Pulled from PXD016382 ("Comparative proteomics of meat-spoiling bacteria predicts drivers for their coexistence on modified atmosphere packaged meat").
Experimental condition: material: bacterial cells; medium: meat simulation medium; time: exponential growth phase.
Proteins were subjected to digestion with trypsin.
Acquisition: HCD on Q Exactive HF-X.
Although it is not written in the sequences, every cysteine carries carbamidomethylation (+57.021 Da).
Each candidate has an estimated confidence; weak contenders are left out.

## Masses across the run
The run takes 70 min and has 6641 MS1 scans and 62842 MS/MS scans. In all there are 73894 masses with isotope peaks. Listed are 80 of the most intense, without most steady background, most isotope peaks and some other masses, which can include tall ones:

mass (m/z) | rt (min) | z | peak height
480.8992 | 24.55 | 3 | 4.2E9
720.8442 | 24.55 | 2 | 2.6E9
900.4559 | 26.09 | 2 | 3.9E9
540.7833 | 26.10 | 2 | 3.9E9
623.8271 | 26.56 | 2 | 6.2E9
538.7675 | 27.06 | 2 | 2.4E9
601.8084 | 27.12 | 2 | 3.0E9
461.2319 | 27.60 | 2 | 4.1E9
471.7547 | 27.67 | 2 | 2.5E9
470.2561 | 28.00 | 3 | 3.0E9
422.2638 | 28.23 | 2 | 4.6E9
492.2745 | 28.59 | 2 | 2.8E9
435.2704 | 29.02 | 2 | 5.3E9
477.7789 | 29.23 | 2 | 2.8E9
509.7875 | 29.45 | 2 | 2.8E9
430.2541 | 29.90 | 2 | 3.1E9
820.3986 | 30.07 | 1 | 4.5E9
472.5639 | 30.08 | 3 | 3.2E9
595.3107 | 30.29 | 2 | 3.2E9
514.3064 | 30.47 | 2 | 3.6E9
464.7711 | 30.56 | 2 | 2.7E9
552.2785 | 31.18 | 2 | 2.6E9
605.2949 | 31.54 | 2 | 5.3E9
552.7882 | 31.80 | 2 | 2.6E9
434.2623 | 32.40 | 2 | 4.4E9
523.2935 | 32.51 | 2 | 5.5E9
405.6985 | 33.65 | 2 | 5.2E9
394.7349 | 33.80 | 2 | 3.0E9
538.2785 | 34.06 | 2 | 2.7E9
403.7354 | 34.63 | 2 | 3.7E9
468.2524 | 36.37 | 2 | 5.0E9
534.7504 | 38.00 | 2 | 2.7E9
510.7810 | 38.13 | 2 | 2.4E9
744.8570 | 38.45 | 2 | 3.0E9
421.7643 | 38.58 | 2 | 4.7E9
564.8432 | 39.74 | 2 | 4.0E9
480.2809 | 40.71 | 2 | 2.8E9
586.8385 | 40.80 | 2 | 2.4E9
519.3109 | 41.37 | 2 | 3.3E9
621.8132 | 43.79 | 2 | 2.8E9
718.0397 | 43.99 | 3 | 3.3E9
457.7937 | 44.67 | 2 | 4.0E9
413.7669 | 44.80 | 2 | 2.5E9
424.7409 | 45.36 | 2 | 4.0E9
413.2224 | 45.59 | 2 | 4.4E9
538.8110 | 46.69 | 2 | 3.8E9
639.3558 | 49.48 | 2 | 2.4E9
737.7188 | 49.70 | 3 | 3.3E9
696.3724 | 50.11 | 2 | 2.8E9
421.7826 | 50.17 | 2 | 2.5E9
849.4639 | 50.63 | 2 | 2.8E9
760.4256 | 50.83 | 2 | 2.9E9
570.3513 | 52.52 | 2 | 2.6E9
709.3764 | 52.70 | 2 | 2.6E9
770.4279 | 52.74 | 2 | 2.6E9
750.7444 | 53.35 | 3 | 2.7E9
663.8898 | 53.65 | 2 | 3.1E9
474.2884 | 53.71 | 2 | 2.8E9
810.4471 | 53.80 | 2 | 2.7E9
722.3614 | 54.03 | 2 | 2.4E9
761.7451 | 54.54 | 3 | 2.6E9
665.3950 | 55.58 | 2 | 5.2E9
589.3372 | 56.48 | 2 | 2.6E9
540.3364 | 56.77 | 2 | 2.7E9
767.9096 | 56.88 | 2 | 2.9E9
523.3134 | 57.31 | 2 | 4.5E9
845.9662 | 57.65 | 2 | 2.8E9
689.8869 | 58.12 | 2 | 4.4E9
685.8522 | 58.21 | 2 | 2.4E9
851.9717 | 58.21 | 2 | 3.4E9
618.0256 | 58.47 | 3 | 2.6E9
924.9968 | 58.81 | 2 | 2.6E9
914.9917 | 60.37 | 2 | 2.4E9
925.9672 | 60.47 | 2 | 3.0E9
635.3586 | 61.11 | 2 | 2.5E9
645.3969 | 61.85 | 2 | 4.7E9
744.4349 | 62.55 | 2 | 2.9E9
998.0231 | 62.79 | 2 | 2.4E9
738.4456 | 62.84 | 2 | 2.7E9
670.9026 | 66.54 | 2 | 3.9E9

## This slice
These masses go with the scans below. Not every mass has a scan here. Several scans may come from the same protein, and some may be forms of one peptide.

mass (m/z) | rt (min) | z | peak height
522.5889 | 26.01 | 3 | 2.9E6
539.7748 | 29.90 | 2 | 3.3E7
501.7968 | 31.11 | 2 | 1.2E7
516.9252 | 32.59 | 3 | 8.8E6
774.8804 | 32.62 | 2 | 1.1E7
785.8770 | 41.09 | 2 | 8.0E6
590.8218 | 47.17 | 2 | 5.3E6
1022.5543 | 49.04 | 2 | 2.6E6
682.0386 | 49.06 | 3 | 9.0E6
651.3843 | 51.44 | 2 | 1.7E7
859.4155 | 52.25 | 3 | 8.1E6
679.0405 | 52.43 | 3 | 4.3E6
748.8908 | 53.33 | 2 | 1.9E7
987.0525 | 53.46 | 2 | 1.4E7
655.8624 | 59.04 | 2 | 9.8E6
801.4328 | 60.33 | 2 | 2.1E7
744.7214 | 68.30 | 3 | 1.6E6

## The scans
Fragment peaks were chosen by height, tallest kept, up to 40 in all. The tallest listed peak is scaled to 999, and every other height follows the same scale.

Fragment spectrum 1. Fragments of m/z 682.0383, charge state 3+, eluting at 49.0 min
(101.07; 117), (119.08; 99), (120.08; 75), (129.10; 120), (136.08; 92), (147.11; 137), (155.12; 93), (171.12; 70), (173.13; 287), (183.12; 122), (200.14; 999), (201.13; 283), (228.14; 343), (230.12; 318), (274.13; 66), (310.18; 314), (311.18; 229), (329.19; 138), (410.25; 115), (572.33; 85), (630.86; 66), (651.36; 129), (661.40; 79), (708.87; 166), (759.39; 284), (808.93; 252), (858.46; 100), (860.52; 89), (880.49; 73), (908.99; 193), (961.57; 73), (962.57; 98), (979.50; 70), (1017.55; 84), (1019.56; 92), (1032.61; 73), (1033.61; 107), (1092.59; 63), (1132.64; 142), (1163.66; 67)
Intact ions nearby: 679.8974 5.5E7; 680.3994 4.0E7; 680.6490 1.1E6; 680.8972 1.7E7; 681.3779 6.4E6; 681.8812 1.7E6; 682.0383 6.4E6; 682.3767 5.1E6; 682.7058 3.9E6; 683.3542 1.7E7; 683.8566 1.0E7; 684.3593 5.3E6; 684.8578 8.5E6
Fragment annotation:
| m/z | ion |
|---|---|
| 147.11 | y(1) +K |
| 310.18 | y(2) +Y |
| 880.49 | y(8) |
| 1017.55 | y(9) +H |
| 651.36 | y(12)^2+ +GVQ |
| 708.87 | y(13)^2+ +N(deam) |
| 759.39 | y(14)^2+ +T |
| 808.93 | y(15)^2+ +V |
| 858.46 | y(16)^2+ +V |
| 908.99 | y(17)^2+ +T |
| 228.14 | b(2) +NI |
| 329.19 | b(3) +T |
| 129.10 | y(1)-H2O |
| 311.18 | b(3)-H2O |
| 410.25 | b(4)-H2O |
| 200.14 | a(2) |
| 173.13 | TV-CO internal |
| 183.12 | TV-H2O internal |
| 201.13 | TV internal |
| 101.07 | imm. Q |
| 136.08 | imm. Y |
Best match: NITVVTN(deam)GVQHASLLADYK (confident)
From: DeoR/GlpR family DNA-binding transcription regulator (RAK27_05925, A0AAW9JUA1)

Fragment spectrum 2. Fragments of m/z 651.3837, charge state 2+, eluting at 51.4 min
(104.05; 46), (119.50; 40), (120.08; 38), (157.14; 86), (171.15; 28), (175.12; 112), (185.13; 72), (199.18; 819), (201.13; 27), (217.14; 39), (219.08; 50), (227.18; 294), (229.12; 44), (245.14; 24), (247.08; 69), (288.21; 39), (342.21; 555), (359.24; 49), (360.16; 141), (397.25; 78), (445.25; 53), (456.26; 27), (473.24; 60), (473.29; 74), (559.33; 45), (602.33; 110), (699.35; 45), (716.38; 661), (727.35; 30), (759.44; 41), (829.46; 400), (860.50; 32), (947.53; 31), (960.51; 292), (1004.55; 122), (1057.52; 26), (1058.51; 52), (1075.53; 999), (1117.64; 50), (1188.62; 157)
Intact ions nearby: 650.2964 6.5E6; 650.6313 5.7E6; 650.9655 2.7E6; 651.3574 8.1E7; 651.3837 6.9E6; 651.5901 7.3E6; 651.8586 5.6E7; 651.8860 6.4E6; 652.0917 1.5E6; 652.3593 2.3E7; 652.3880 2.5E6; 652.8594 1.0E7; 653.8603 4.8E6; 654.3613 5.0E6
Fragment annotation:
| m/z | ion |
|---|---|
| 175.12 | y(1) +R |
| 359.24 | y(3) +LA |
| 559.33 | y(5) +AE |
| 759.44 | y(7) +SI |
| 860.50 | y(8) +T |
| 947.53 | y(9) +S |
| 1004.55 | y(10) +G |
| 1117.64 | y(11) +I |
| 185.13 | b(2) +AI |
| 157.14 | a(2) |
Best match: AIIGSTSIAELAR (probable)
From: DeoR/GlpR family DNA-binding transcription regulator (RAK27_05925, A0AAW9JUA1)
Probable second peptide in the scan: ILDMINENALR (2+, m/z 651.36): b(2) 227.18, y(2) 288.21, b(3) 342.21, y(5) 602.33, y(6) 716.38, y(7) 829.46, y(8) 960.51, y(9) 1075.53, y(10) 1188.62

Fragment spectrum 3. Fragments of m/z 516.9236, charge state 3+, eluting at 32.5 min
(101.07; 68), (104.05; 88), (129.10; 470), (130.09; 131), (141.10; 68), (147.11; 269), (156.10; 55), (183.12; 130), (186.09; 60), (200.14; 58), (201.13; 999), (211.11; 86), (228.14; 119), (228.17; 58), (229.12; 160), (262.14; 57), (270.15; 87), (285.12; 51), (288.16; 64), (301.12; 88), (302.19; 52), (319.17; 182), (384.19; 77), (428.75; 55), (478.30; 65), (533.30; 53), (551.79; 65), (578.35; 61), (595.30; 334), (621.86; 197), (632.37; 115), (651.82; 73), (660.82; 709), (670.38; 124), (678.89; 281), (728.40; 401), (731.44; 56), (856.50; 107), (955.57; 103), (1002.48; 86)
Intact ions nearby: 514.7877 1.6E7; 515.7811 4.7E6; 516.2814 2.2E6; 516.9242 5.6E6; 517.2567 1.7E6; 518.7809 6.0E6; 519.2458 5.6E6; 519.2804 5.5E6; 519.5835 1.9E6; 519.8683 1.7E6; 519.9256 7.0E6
Fragment annotation:
| m/z | ion |
|---|---|
| 147.11 | y(1) +K |
| 262.14 | y(2) +D |
| 319.17 | y(3) +G |
| 551.79 | y(10)^2+ |
| 595.30 | y(11)^2+ +S |
| 660.82 | y(12)^2+ +M |
| 229.12 | b(2) +DI |
| 129.10 | y(1)-H2O |
| 130.09 | y(1)-NH3 |
| 651.82 | y(12)-H2O^2+ |
| 211.11 | b(2)-H2O |
| 201.13 | a(2) |
| 101.07 | imm. Q |
| 104.05 | imm. M |
Best match: DIMSQSRPVTDGDK (probable)
From: Signal peptide peptidase SppA (sppA, A0AAW9K6V7)
Probable second peptide in the scan: DGQVVDVTAK (2+, m/z 516.28): b(3) 301.12, y(5) 533.30, y(6) 632.37, y(7) 731.44

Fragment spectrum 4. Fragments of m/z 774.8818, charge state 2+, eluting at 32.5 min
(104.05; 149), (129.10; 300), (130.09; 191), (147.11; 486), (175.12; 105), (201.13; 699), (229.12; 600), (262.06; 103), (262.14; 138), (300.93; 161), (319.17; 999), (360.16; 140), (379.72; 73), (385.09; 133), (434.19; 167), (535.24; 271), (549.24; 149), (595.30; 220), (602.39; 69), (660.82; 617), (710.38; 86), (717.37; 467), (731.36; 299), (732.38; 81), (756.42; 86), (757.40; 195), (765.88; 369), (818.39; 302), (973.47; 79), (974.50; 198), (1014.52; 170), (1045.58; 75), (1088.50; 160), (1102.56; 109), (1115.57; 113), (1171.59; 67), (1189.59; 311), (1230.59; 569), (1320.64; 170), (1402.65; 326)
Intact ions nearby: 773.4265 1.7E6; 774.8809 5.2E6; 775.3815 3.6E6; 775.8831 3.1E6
Same neutral mass as scan 3, in a different charge state and at about the same time. Shared peaks include scan 3's b(2), y(1), y(2), y(3), y(11)^2+ and y(12)^2+.
Fragment annotation:
| m/z | ion |
|---|---|
| 147.11 | y(1) +K |
| 262.14 | y(2) +D |
| 319.17 | y(3) +G |
| 434.19 | y(4) +D |
| 535.24 | y(5) +T |
| 731.36 | y(7) +PV |
| 974.50 | y(9) +SR |
| 1102.56 | y(10) +Q |
| 1189.59 | y(11) +S |
| 595.30 | y(11)^2+ |
| 1320.64 | y(12) +M |
| 660.82 | y(12)^2+ |
| 717.37 | y(13)^2+ +I |
| 229.12 | b(2) +DI |
| 360.16 | b(3) +M |
| 818.39 | b(7) |
| 1014.52 | b(9) +PV |
| 1115.57 | b(10) +T |
| 1230.59 | b(11) +D |
| 1402.65 | b(13) +GD |
| 129.10 | y(1)-H2O |
| 130.09 | y(1)-NH3 |
| 1171.59 | y(11)-H2O |
| 201.13 | a(2) |
| 765.88 | precursor-H2O^2+ |
| 104.05 | imm. M |
Best match: DIMSQSRPVTDGDK (confident)
From: Signal peptide peptidase SppA (sppA, A0AAW9K6V7)

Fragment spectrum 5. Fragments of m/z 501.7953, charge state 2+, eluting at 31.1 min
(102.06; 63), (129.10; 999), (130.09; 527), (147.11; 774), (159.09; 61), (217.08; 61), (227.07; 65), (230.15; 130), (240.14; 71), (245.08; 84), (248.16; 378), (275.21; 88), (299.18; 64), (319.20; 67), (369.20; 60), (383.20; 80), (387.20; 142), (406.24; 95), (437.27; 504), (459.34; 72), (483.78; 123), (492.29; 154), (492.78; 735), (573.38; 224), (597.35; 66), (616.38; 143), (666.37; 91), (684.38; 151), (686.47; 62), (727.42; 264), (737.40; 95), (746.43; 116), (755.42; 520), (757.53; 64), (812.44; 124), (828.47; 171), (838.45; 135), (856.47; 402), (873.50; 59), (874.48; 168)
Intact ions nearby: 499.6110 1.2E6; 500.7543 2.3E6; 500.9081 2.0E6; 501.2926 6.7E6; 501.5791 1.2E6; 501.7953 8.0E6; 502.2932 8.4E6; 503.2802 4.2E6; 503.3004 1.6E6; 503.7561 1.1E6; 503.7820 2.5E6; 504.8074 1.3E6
Fragment annotation:
| m/z | ion |
|---|---|
| 147.11 | y(1) +K |
| 275.21 | y(2) +K |
| 459.34 | y(4) +AL |
| 573.38 | y(5) +N |
| 686.47 | y(6) +I |
| 245.08 | b(2) +ED |
| 129.10 | y(1)-H2O |
| 130.09 | y(1)-NH3 |
| 227.07 | b(2)-H2O |
| 102.06 | a(1) |
| 217.08 | a(2) |
| 492.29 | precursor-H2O^2+ |
| 299.18 | AIN internal |
| 492.78 | precursor-H2O^2+ 13C |
Best match: EDAINALKK via the M+1 peak (confident)
From: Signal peptide peptidase SppA (sppA, A0AAW9K6V7)

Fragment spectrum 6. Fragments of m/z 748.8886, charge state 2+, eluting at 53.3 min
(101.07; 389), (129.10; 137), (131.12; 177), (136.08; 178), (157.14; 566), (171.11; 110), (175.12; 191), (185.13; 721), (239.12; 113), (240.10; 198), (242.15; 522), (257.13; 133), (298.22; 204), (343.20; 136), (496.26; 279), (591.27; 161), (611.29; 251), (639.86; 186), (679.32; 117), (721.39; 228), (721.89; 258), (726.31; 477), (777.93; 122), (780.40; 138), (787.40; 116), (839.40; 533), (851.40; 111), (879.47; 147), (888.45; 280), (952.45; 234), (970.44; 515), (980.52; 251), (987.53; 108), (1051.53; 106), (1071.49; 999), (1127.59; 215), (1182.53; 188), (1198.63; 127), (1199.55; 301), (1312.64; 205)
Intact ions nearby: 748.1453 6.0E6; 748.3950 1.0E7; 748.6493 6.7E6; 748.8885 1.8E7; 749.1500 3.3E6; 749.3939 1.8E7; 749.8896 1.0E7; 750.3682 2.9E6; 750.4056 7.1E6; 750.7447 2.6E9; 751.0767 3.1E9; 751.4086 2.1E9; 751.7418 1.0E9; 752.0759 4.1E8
Fragment annotation:
| m/z | ion |
|---|---|
| 175.12 | y(1) +R |
| 496.26 | y(4) +SYA |
| 611.29 | y(5) +D |
| 726.31 | y(6) +D |
| 839.40 | y(7) +I |
| 970.44 | y(8) +M |
| 1071.49 | y(9) +T |
| 1199.55 | y(10) +Q |
| 1312.64 | y(11) +L |
| 185.13 | b(2) +AI |
| 298.22 | b(3) +L |
| 1182.53 | y(10)-NH3 |
| 591.27 | y(10)-H2O^2+ |
| 157.14 | a(2) |
| 242.15 | LQ internal |
| 343.20 | LQT internal |
| 101.07 | imm. Q |
| 136.08 | imm. Y |
Best match: AILQTMIDDSYAR (confident)
From: Signal peptide peptidase SppA (sppA, A0AAW9K6V7)
Probable second peptide in the scan: TPTAFTVEEALYR (2+, m/z 749.40): y(6) 780.40, y(7) 879.47, y(8) 980.52, y(9) 1127.59, y(10) 1198.63

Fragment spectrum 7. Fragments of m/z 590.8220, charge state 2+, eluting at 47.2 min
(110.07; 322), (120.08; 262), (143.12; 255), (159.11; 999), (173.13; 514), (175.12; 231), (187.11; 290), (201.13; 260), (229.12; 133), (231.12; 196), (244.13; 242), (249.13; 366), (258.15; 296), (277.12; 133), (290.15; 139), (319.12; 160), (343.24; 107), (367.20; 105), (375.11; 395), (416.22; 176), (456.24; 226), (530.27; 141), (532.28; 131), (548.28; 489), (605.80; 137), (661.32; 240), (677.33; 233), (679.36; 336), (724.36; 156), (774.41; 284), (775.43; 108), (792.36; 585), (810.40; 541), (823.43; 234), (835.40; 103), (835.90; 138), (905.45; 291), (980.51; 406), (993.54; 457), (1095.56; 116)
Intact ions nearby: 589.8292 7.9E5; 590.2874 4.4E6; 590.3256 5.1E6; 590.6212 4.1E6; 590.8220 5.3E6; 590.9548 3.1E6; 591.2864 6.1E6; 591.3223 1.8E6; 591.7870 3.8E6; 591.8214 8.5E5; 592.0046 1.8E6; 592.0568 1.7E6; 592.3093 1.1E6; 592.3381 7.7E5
Fragment annotation:
| m/z | ion |
|---|---|
| 367.20 | y(3) +GYK |
| 724.36 | y(6) +DEI |
| 823.43 | y(7) +V |
| 993.54 | y(9) +GL |
| 187.11 | b(2) +SV |
| 244.13 | b(3) +G |
| 159.11 | a(2) |
Best match: SVGLVDEIGYK via the M+1 peak (probable)
From: Signal peptide peptidase SppA (sppA, A0AAW9K6V7)

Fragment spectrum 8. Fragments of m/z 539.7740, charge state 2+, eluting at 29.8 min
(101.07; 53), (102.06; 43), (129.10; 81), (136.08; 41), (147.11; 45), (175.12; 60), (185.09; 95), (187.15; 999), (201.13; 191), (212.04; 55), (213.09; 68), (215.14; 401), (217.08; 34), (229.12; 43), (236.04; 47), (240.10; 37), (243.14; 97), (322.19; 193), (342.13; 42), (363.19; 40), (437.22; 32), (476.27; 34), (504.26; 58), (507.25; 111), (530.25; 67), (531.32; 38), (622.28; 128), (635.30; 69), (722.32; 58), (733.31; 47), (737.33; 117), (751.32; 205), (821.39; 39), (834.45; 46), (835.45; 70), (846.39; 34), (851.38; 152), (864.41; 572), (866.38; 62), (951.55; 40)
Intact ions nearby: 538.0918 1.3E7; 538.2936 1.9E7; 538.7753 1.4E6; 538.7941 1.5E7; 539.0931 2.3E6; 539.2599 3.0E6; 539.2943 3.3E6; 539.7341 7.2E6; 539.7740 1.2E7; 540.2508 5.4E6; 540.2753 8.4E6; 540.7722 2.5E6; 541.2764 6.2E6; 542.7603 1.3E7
Fragment annotation:
| m/z | ion |
|---|---|
| 147.11 | y(1) +K |
| 363.19 | y(3) +TD |
| 507.25 | y(5) +GS |
| 622.28 | y(6) +D |
| 751.32 | y(7) +E |
| 864.41 | y(8) +I |
| 215.14 | b(2) +TI |
| 129.10 | y(1)-H2O |
| 733.31 | y(7)-H2O |
| 846.39 | y(8)-H2O |
| 187.15 | a(2) |
| 217.08 | TD internal |
| 243.14 | IE internal |
| 102.06 | imm. E |
Best match: TIIEDGSTDK (confident)
From: Signal peptide peptidase SppA (sppA, A0AAW9K6V7)
Probable second peptide in the scan: DPENGEDFR (2+, m/z 539.73): y(1) 175.12, b(2) 213.09, y(2) 322.19, b(3) 342.13, y(3) 437.22, y(6) 737.33, y(7) 866.38

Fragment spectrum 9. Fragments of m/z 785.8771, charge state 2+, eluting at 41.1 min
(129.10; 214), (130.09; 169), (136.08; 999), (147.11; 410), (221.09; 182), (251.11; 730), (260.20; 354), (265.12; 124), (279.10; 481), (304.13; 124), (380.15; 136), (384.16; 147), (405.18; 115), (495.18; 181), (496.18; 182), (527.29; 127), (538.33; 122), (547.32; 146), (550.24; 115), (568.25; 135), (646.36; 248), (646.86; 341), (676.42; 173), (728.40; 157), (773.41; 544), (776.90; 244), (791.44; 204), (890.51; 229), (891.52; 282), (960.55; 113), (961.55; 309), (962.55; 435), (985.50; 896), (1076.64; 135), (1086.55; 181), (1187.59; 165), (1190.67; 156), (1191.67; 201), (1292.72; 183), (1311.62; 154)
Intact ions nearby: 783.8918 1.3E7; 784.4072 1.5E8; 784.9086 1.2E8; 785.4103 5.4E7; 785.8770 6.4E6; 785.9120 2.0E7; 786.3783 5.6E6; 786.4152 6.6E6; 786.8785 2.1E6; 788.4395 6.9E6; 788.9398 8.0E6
Fragment annotation:
| m/z | ion |
|---|---|
| 147.11 | y(1) +K |
| 260.20 | y(2) +L |
| 547.32 | y(5) +EAS |
| 773.41 | y(7) +PE |
| 985.50 | y(9) +PD |
| 1086.55 | y(10) +T |
| 1187.59 | y(11) +T |
| 221.09 | b(2) +YG |
| 384.16 | b(3) +Y |
| 129.10 | y(1)-H2O |
| 130.09 | y(1)-NH3 |
| 568.25 | b(5)-H2O |
| 265.12 | YT internal |
| 136.08 | imm. Y |
Best match: YGYTTPDPEEASLK (confident)
From: DeoR/GlpR family DNA-binding transcription regulator (RAK27_05925, A0AAW9JUA1)

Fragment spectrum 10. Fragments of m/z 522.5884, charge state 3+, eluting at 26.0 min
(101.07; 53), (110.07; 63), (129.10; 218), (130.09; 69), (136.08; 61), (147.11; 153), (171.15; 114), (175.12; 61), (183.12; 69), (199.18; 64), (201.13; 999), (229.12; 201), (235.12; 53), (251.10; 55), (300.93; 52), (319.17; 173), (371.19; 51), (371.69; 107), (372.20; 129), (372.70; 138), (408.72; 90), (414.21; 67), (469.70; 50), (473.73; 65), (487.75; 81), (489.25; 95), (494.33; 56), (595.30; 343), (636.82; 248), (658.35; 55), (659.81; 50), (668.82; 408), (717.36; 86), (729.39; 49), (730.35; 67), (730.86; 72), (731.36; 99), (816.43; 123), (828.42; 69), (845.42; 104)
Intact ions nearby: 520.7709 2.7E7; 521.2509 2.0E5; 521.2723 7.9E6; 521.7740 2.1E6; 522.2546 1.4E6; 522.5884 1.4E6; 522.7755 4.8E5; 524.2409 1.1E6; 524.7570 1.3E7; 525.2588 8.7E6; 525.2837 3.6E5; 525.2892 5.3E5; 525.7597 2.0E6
Fragment annotation:
| m/z | ion |
|---|---|
| 147.11 | y(1) +K |
| 319.17 | y(3) +GD |
| 731.36 | y(7) |
| 487.75 | y(9)^2+ +SR |
| 595.30 | y(11)^2+ +SQ |
| 668.82 | y(12)^2+ +M(ox) |
| 229.12 | b(2) +DI |
| 129.10 | y(1)-H2O |
| 130.09 | y(1)-NH3 |
| 636.82 | y(12)-CH4SO^2+ |
| 201.13 | a(2) |
| 101.07 | imm. Q |
Best match: DIM(ox)SQSRPVTDGDK via the M+1 peak (probable)
From: Signal peptide peptidase SppA (sppA, A0AAW9K6V7)

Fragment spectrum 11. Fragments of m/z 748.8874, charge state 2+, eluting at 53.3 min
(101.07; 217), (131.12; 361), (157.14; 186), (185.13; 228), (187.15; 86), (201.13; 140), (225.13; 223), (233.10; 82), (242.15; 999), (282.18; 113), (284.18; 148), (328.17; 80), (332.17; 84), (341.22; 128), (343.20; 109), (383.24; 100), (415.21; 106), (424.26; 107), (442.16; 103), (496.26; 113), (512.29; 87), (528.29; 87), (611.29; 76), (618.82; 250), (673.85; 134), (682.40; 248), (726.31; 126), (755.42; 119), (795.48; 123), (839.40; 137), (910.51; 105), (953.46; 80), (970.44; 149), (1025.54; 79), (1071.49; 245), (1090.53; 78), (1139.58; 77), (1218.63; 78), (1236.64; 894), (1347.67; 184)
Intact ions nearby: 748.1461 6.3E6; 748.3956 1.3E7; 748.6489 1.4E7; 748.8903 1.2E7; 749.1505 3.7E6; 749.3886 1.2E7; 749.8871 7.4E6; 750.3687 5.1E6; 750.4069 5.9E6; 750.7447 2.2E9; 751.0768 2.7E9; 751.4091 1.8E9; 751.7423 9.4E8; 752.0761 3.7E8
Same precursor as scan 6 and at about the same time. Recurring here: that scan's b(2), y(4), y(5), y(6), y(7), y(8) and y(9).
Fragment annotation:
| m/z | ion |
|---|---|
| 496.26 | y(4) |
| 611.29 | y(5) +D |
| 726.31 | y(6) +D |
| 839.40 | y(7) +I |
| 970.44 | y(8) +M |
| 1071.49 | y(9) +T |
| 185.13 | b(2) +AI |
| 157.14 | a(2) |
| 101.07 | imm. Q |
Best match: AILQTMIDDSYAR (confident)
From: Signal peptide peptidase SppA (sppA, A0AAW9K6V7)

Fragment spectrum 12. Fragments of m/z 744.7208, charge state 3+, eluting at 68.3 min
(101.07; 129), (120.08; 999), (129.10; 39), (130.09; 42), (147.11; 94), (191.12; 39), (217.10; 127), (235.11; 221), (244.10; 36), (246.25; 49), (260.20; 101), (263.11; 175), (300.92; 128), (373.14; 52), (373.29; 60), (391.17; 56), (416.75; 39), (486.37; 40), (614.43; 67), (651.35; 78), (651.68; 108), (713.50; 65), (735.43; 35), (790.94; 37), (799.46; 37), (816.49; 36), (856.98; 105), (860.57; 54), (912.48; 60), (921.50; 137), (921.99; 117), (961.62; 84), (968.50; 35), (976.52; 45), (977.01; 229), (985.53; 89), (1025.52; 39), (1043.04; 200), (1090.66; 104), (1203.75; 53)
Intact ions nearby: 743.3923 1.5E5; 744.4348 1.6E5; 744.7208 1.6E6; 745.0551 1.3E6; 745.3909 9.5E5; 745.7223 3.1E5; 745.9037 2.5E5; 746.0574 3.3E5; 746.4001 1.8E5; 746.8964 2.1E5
Fragment annotation:
| m/z | ion |
|---|---|
| 147.11 | y(1) +K |
| 260.20 | y(2) +L |
| 373.29 | y(3) +L |
| 486.37 | y(4) +L |
| 614.43 | y(5) +Q |
| 713.50 | y(6) +V |
| 860.57 | y(7) +F |
| 961.62 | y(8) +T |
| 1090.66 | y(9) +E |
| 1203.75 | y(10) +L |
| 735.43 | y(12)^2+ +EH |
| 799.46 | y(13)^2+ +Q |
| 856.98 | y(14)^2+ +D |
| 921.50 | y(15)^2+ +E |
| 985.53 | y(16)^2+ +Q |
| 1043.04 | y(17)^2+ +D |
| 263.11 | b(2) +FD |
| 391.17 | b(3) +Q |
| 129.10 | y(1)-H2O |
| 130.09 | y(1)-NH3 |
| 790.94 | y(13)-NH3^2+ |
| 912.48 | y(15)-H2O^2+ |
| 976.52 | y(16)-H2O^2+ |
| 977.01 | y(16)-NH3^2+ |
| 235.11 | a(2) |
| 244.10 | DQ internal |
| 373.14 | DQE internal |
| 101.07 | imm. Q |
| 120.08 | imm. F |
Best match: FDQEDQEHLETFVQLLLK (confident)
From: GAF domain-containing protein (RAK27_16250, A0AAW9JTM6)

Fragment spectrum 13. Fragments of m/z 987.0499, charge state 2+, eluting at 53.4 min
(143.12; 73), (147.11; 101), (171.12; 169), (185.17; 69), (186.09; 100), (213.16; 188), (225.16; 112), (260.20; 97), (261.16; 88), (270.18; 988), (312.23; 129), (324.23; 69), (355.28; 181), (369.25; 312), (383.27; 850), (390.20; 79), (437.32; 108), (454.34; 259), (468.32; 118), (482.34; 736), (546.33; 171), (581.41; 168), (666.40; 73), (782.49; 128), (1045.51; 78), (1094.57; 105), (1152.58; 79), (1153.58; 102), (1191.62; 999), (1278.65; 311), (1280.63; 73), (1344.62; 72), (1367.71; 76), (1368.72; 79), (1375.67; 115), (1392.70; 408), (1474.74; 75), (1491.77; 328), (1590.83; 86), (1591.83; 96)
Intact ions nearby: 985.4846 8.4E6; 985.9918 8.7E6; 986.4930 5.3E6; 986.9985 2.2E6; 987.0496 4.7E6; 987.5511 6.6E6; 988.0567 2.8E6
Fragment annotation:
| m/z | ion |
|---|---|
| 147.11 | y(1) +K |
| 260.20 | y(2) +I |
| 546.33 | y(5) +SAQ |
| 1094.57 | y(11) |
| 1191.62 | y(12) +P |
| 1278.65 | y(13) +S |
| 1392.70 | y(14) +N |
| 1491.77 | y(15) +V |
| 1590.83 | y(16) +V |
| 171.12 | b(2) +GI |
| 270.18 | b(3) +V |
| 383.27 | b(4) +L |
| 482.34 | b(5) +V |
| 581.41 | b(6) +V |
| 782.49 | b(8) +NS |
| 1375.67 | y(14)-NH3 |
| 1474.74 | y(15)-NH3 |
| 143.12 | a(2) |
| 355.28 | a(4) |
| 454.34 | a(5) |
| 185.17 | IV-CO internal |
| 213.16 | IV internal |
| 312.23 | VLV internal |
| 1591.83 | y(16) 13C |
Best match: GIVLVVNSPGGGTFESAQIK (confident)
From: Signal peptide peptidase SppA (sppA, A0AAW9K6V7)

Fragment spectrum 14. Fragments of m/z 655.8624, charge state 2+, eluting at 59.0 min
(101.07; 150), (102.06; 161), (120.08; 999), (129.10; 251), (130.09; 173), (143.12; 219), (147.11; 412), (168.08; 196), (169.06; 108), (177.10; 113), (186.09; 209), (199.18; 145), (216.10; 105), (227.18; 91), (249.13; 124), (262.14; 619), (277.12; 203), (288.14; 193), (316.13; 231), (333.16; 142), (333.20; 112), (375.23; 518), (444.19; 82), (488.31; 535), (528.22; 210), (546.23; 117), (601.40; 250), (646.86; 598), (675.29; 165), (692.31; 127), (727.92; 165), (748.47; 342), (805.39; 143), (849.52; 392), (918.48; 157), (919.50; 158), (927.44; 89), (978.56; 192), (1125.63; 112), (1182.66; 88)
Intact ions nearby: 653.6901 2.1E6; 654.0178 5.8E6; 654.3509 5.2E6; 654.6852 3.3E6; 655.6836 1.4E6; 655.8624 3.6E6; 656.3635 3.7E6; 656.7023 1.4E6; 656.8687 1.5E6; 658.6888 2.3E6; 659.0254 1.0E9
Fragment annotation:
| m/z | ion |
|---|---|
| 147.11 | y(1) +K |
| 262.14 | y(2) +D |
| 375.23 | y(3) +L |
| 488.31 | y(4) +L |
| 601.40 | y(5) +I |
| 748.47 | y(6) +F |
| 849.52 | y(7) +T |
| 978.56 | y(8) +E |
| 1125.63 | y(9) +F |
| 1182.66 | y(10) +G |
| 186.09 | b(2) +QG |
| 333.16 | b(3) +F |
| 129.10 | y(1)-H2O |
| 130.09 | y(1)-NH3 |
| 168.08 | b(2)-H2O |
| 169.06 | b(2)-NH3 |
| 316.13 | b(3)-NH3 |
| 444.19 | b(4)-H2O |
| 546.23 | b(5)-NH3 |
| 692.31 | b(6)-H2O |
| 805.39 | b(7)-H2O |
| 918.48 | b(8)-H2O |
| 101.07 | a(1) |
| 646.86 | precursor-H2O^2+ |
| 199.18 | IL-CO internal |
| 227.18 | IL internal |
| 249.13 | TF internal |
| 277.12 | FE internal |
| 102.06 | imm. E |
| 120.08 | imm. F |
Best match: QGFETFILLDK (confident)
From: DeoR/GlpR family DNA-binding transcription regulator (RAK27_05925, A0AAW9JUA1)

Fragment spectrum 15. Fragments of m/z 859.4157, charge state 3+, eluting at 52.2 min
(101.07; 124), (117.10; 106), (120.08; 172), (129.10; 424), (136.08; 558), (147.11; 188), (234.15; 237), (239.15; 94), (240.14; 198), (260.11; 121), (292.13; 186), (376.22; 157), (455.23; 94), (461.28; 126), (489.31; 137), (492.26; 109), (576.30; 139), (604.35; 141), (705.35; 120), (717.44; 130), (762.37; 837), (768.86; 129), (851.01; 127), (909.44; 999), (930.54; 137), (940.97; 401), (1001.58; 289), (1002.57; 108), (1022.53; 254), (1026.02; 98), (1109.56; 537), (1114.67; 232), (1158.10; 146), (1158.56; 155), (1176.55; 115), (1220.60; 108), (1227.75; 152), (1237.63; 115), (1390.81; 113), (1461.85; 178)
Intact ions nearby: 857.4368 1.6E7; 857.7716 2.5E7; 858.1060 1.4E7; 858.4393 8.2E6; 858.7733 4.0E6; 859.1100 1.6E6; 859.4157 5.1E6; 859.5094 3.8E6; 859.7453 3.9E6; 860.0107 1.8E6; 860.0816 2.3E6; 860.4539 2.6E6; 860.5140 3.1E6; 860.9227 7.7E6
Fragment annotation:
| m/z | ion |
|---|---|
| 147.11 | y(1) +K |
| 234.15 | y(2) +S |
| 461.28 | y(4) +QV |
| 576.30 | y(5) +D |
| 705.35 | y(6) +E |
| 762.37 | y(7) +G |
| 909.44 | y(8) +F |
| 455.23 | y(8)^2+ |
| 1022.53 | y(9) +L |
| 1109.56 | y(10) +S |
| 1237.63 | y(11) +Q |
| 1176.55 | b(11) |
| 129.10 | y(1)-H2O |
| 1220.60 | y(11)-NH3 |
| 240.14 | b(2)-H2O |
| 768.86 | b(14)-H2O^2+ |
| 292.13 | YQ internal |
| 101.07 | imm. Q |
| 120.08 | imm. F |
| 136.08 | imm. Y |
Best match: EKDQTDSLTGTYQSLFGEDQVSK (confident)
From: Signal peptide peptidase SppA (sppA, A0AAW9K6V7)

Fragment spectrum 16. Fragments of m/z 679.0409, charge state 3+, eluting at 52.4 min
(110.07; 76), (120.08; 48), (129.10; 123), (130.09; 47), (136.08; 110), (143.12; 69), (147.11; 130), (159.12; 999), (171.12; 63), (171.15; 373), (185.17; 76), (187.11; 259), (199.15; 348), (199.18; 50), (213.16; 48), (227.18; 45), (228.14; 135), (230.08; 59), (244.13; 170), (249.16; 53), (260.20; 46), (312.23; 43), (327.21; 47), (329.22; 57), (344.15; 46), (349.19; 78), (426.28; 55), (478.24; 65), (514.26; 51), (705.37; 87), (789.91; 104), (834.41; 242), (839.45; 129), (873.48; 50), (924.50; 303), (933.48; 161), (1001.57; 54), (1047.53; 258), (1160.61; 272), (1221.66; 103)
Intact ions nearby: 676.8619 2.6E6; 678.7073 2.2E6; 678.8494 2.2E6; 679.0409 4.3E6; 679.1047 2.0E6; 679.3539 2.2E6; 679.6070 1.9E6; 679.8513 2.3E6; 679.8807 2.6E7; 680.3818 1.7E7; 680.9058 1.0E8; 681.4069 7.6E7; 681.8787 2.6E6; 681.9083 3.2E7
Fragment annotation:
| m/z | ion |
|---|---|
| 147.11 | y(1) +K |
| 260.20 | y(2) +L |
| 873.48 | y(8) |
| 1001.57 | y(9) +K |
| 1221.66 | y(11) +GY |
| 789.91 | y(14)^2+ +DEI |
| 839.45 | y(15)^2+ +V |
| 924.50 | y(17)^2+ +GL |
| 187.11 | b(2) +SV |
| 244.13 | b(3) +G |
| 129.10 | y(1)-H2O |
| 130.09 | y(1)-NH3 |
| 159.12 | a(2) |
| 143.12 | GL-CO internal |
| 171.12 | GL internal |
| 185.17 | LV-CO internal |
| 213.16 | LV internal |
| 228.14 | IN internal |
| 344.15 | VDE internal |
| 478.24 | GYKE internal |
| 136.08 | imm. Y |
Best match: SVGLVDEIGYKEDAINALK via the M+1 peak (confident)
From: Signal peptide peptidase SppA (sppA, A0AAW9K6V7)

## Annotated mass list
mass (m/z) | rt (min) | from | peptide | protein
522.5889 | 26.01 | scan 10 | DIM(ox)SQSRPVTDGDK via the M+1 peak | sppA
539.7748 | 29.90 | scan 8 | TIIEDGSTDK | sppA
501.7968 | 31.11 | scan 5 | EDAINALKK via the M+1 peak | sppA
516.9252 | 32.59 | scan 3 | DIMSQSRPVTDGDK | sppA
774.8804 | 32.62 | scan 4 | DIMSQSRPVTDGDK | sppA
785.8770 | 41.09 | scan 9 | YGYTTPDPEEASLK | DeoR/GlpR family DNA-binding transcription regulator (A0AAW9JUA1)
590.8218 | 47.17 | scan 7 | SVGLVDEIGYK via the M+1 peak | sppA
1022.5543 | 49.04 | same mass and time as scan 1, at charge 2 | NITVVTN(deam)GVQHASLLADYK | DeoR/GlpR family DNA-binding transcription regulator (A0AAW9JUA1)
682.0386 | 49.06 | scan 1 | NITVVTN(deam)GVQHASLLADYK | DeoR/GlpR family DNA-binding transcription regulator (A0AAW9JUA1)
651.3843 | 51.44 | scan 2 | AIIGSTSIAELAR | DeoR/GlpR family DNA-binding transcription regulator (A0AAW9JUA1)
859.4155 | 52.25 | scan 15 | EKDQTDSLTGTYQSLFGEDQVSK | sppA
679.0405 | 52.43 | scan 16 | SVGLVDEIGYKEDAINALK via the M+1 peak | sppA
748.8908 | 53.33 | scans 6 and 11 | AILQTMIDDSYAR | sppA
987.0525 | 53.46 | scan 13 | GIVLVVNSPGGGTFESAQIK | sppA
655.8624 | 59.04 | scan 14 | QGFETFILLDK | DeoR/GlpR family DNA-binding transcription regulator (A0AAW9JUA1)
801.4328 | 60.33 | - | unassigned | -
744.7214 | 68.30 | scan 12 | FDQEDQEHLETFVQLLLK | GAF domain-containing protein (A0AAW9JTM6)

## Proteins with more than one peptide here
- Scans 1, 2, 9 and 14: 4 peptides of DeoR/GlpR family DNA-binding transcription regulator (RAK27_05925, A0AAW9JUA1). These scans cover residues 115-133, 149-161, 178-191 and 197-207 of its 250 residues.
- Scans 3, 4, 5, 6, 7, 8, 10, 11, 13, 15 and 16: 8 peptides of Signal peptide peptidase SppA (sppA, A0AAW9K6V7). These scans cover residues 32-64, 109-128, 205-231 and 263-282 of its 345 residues.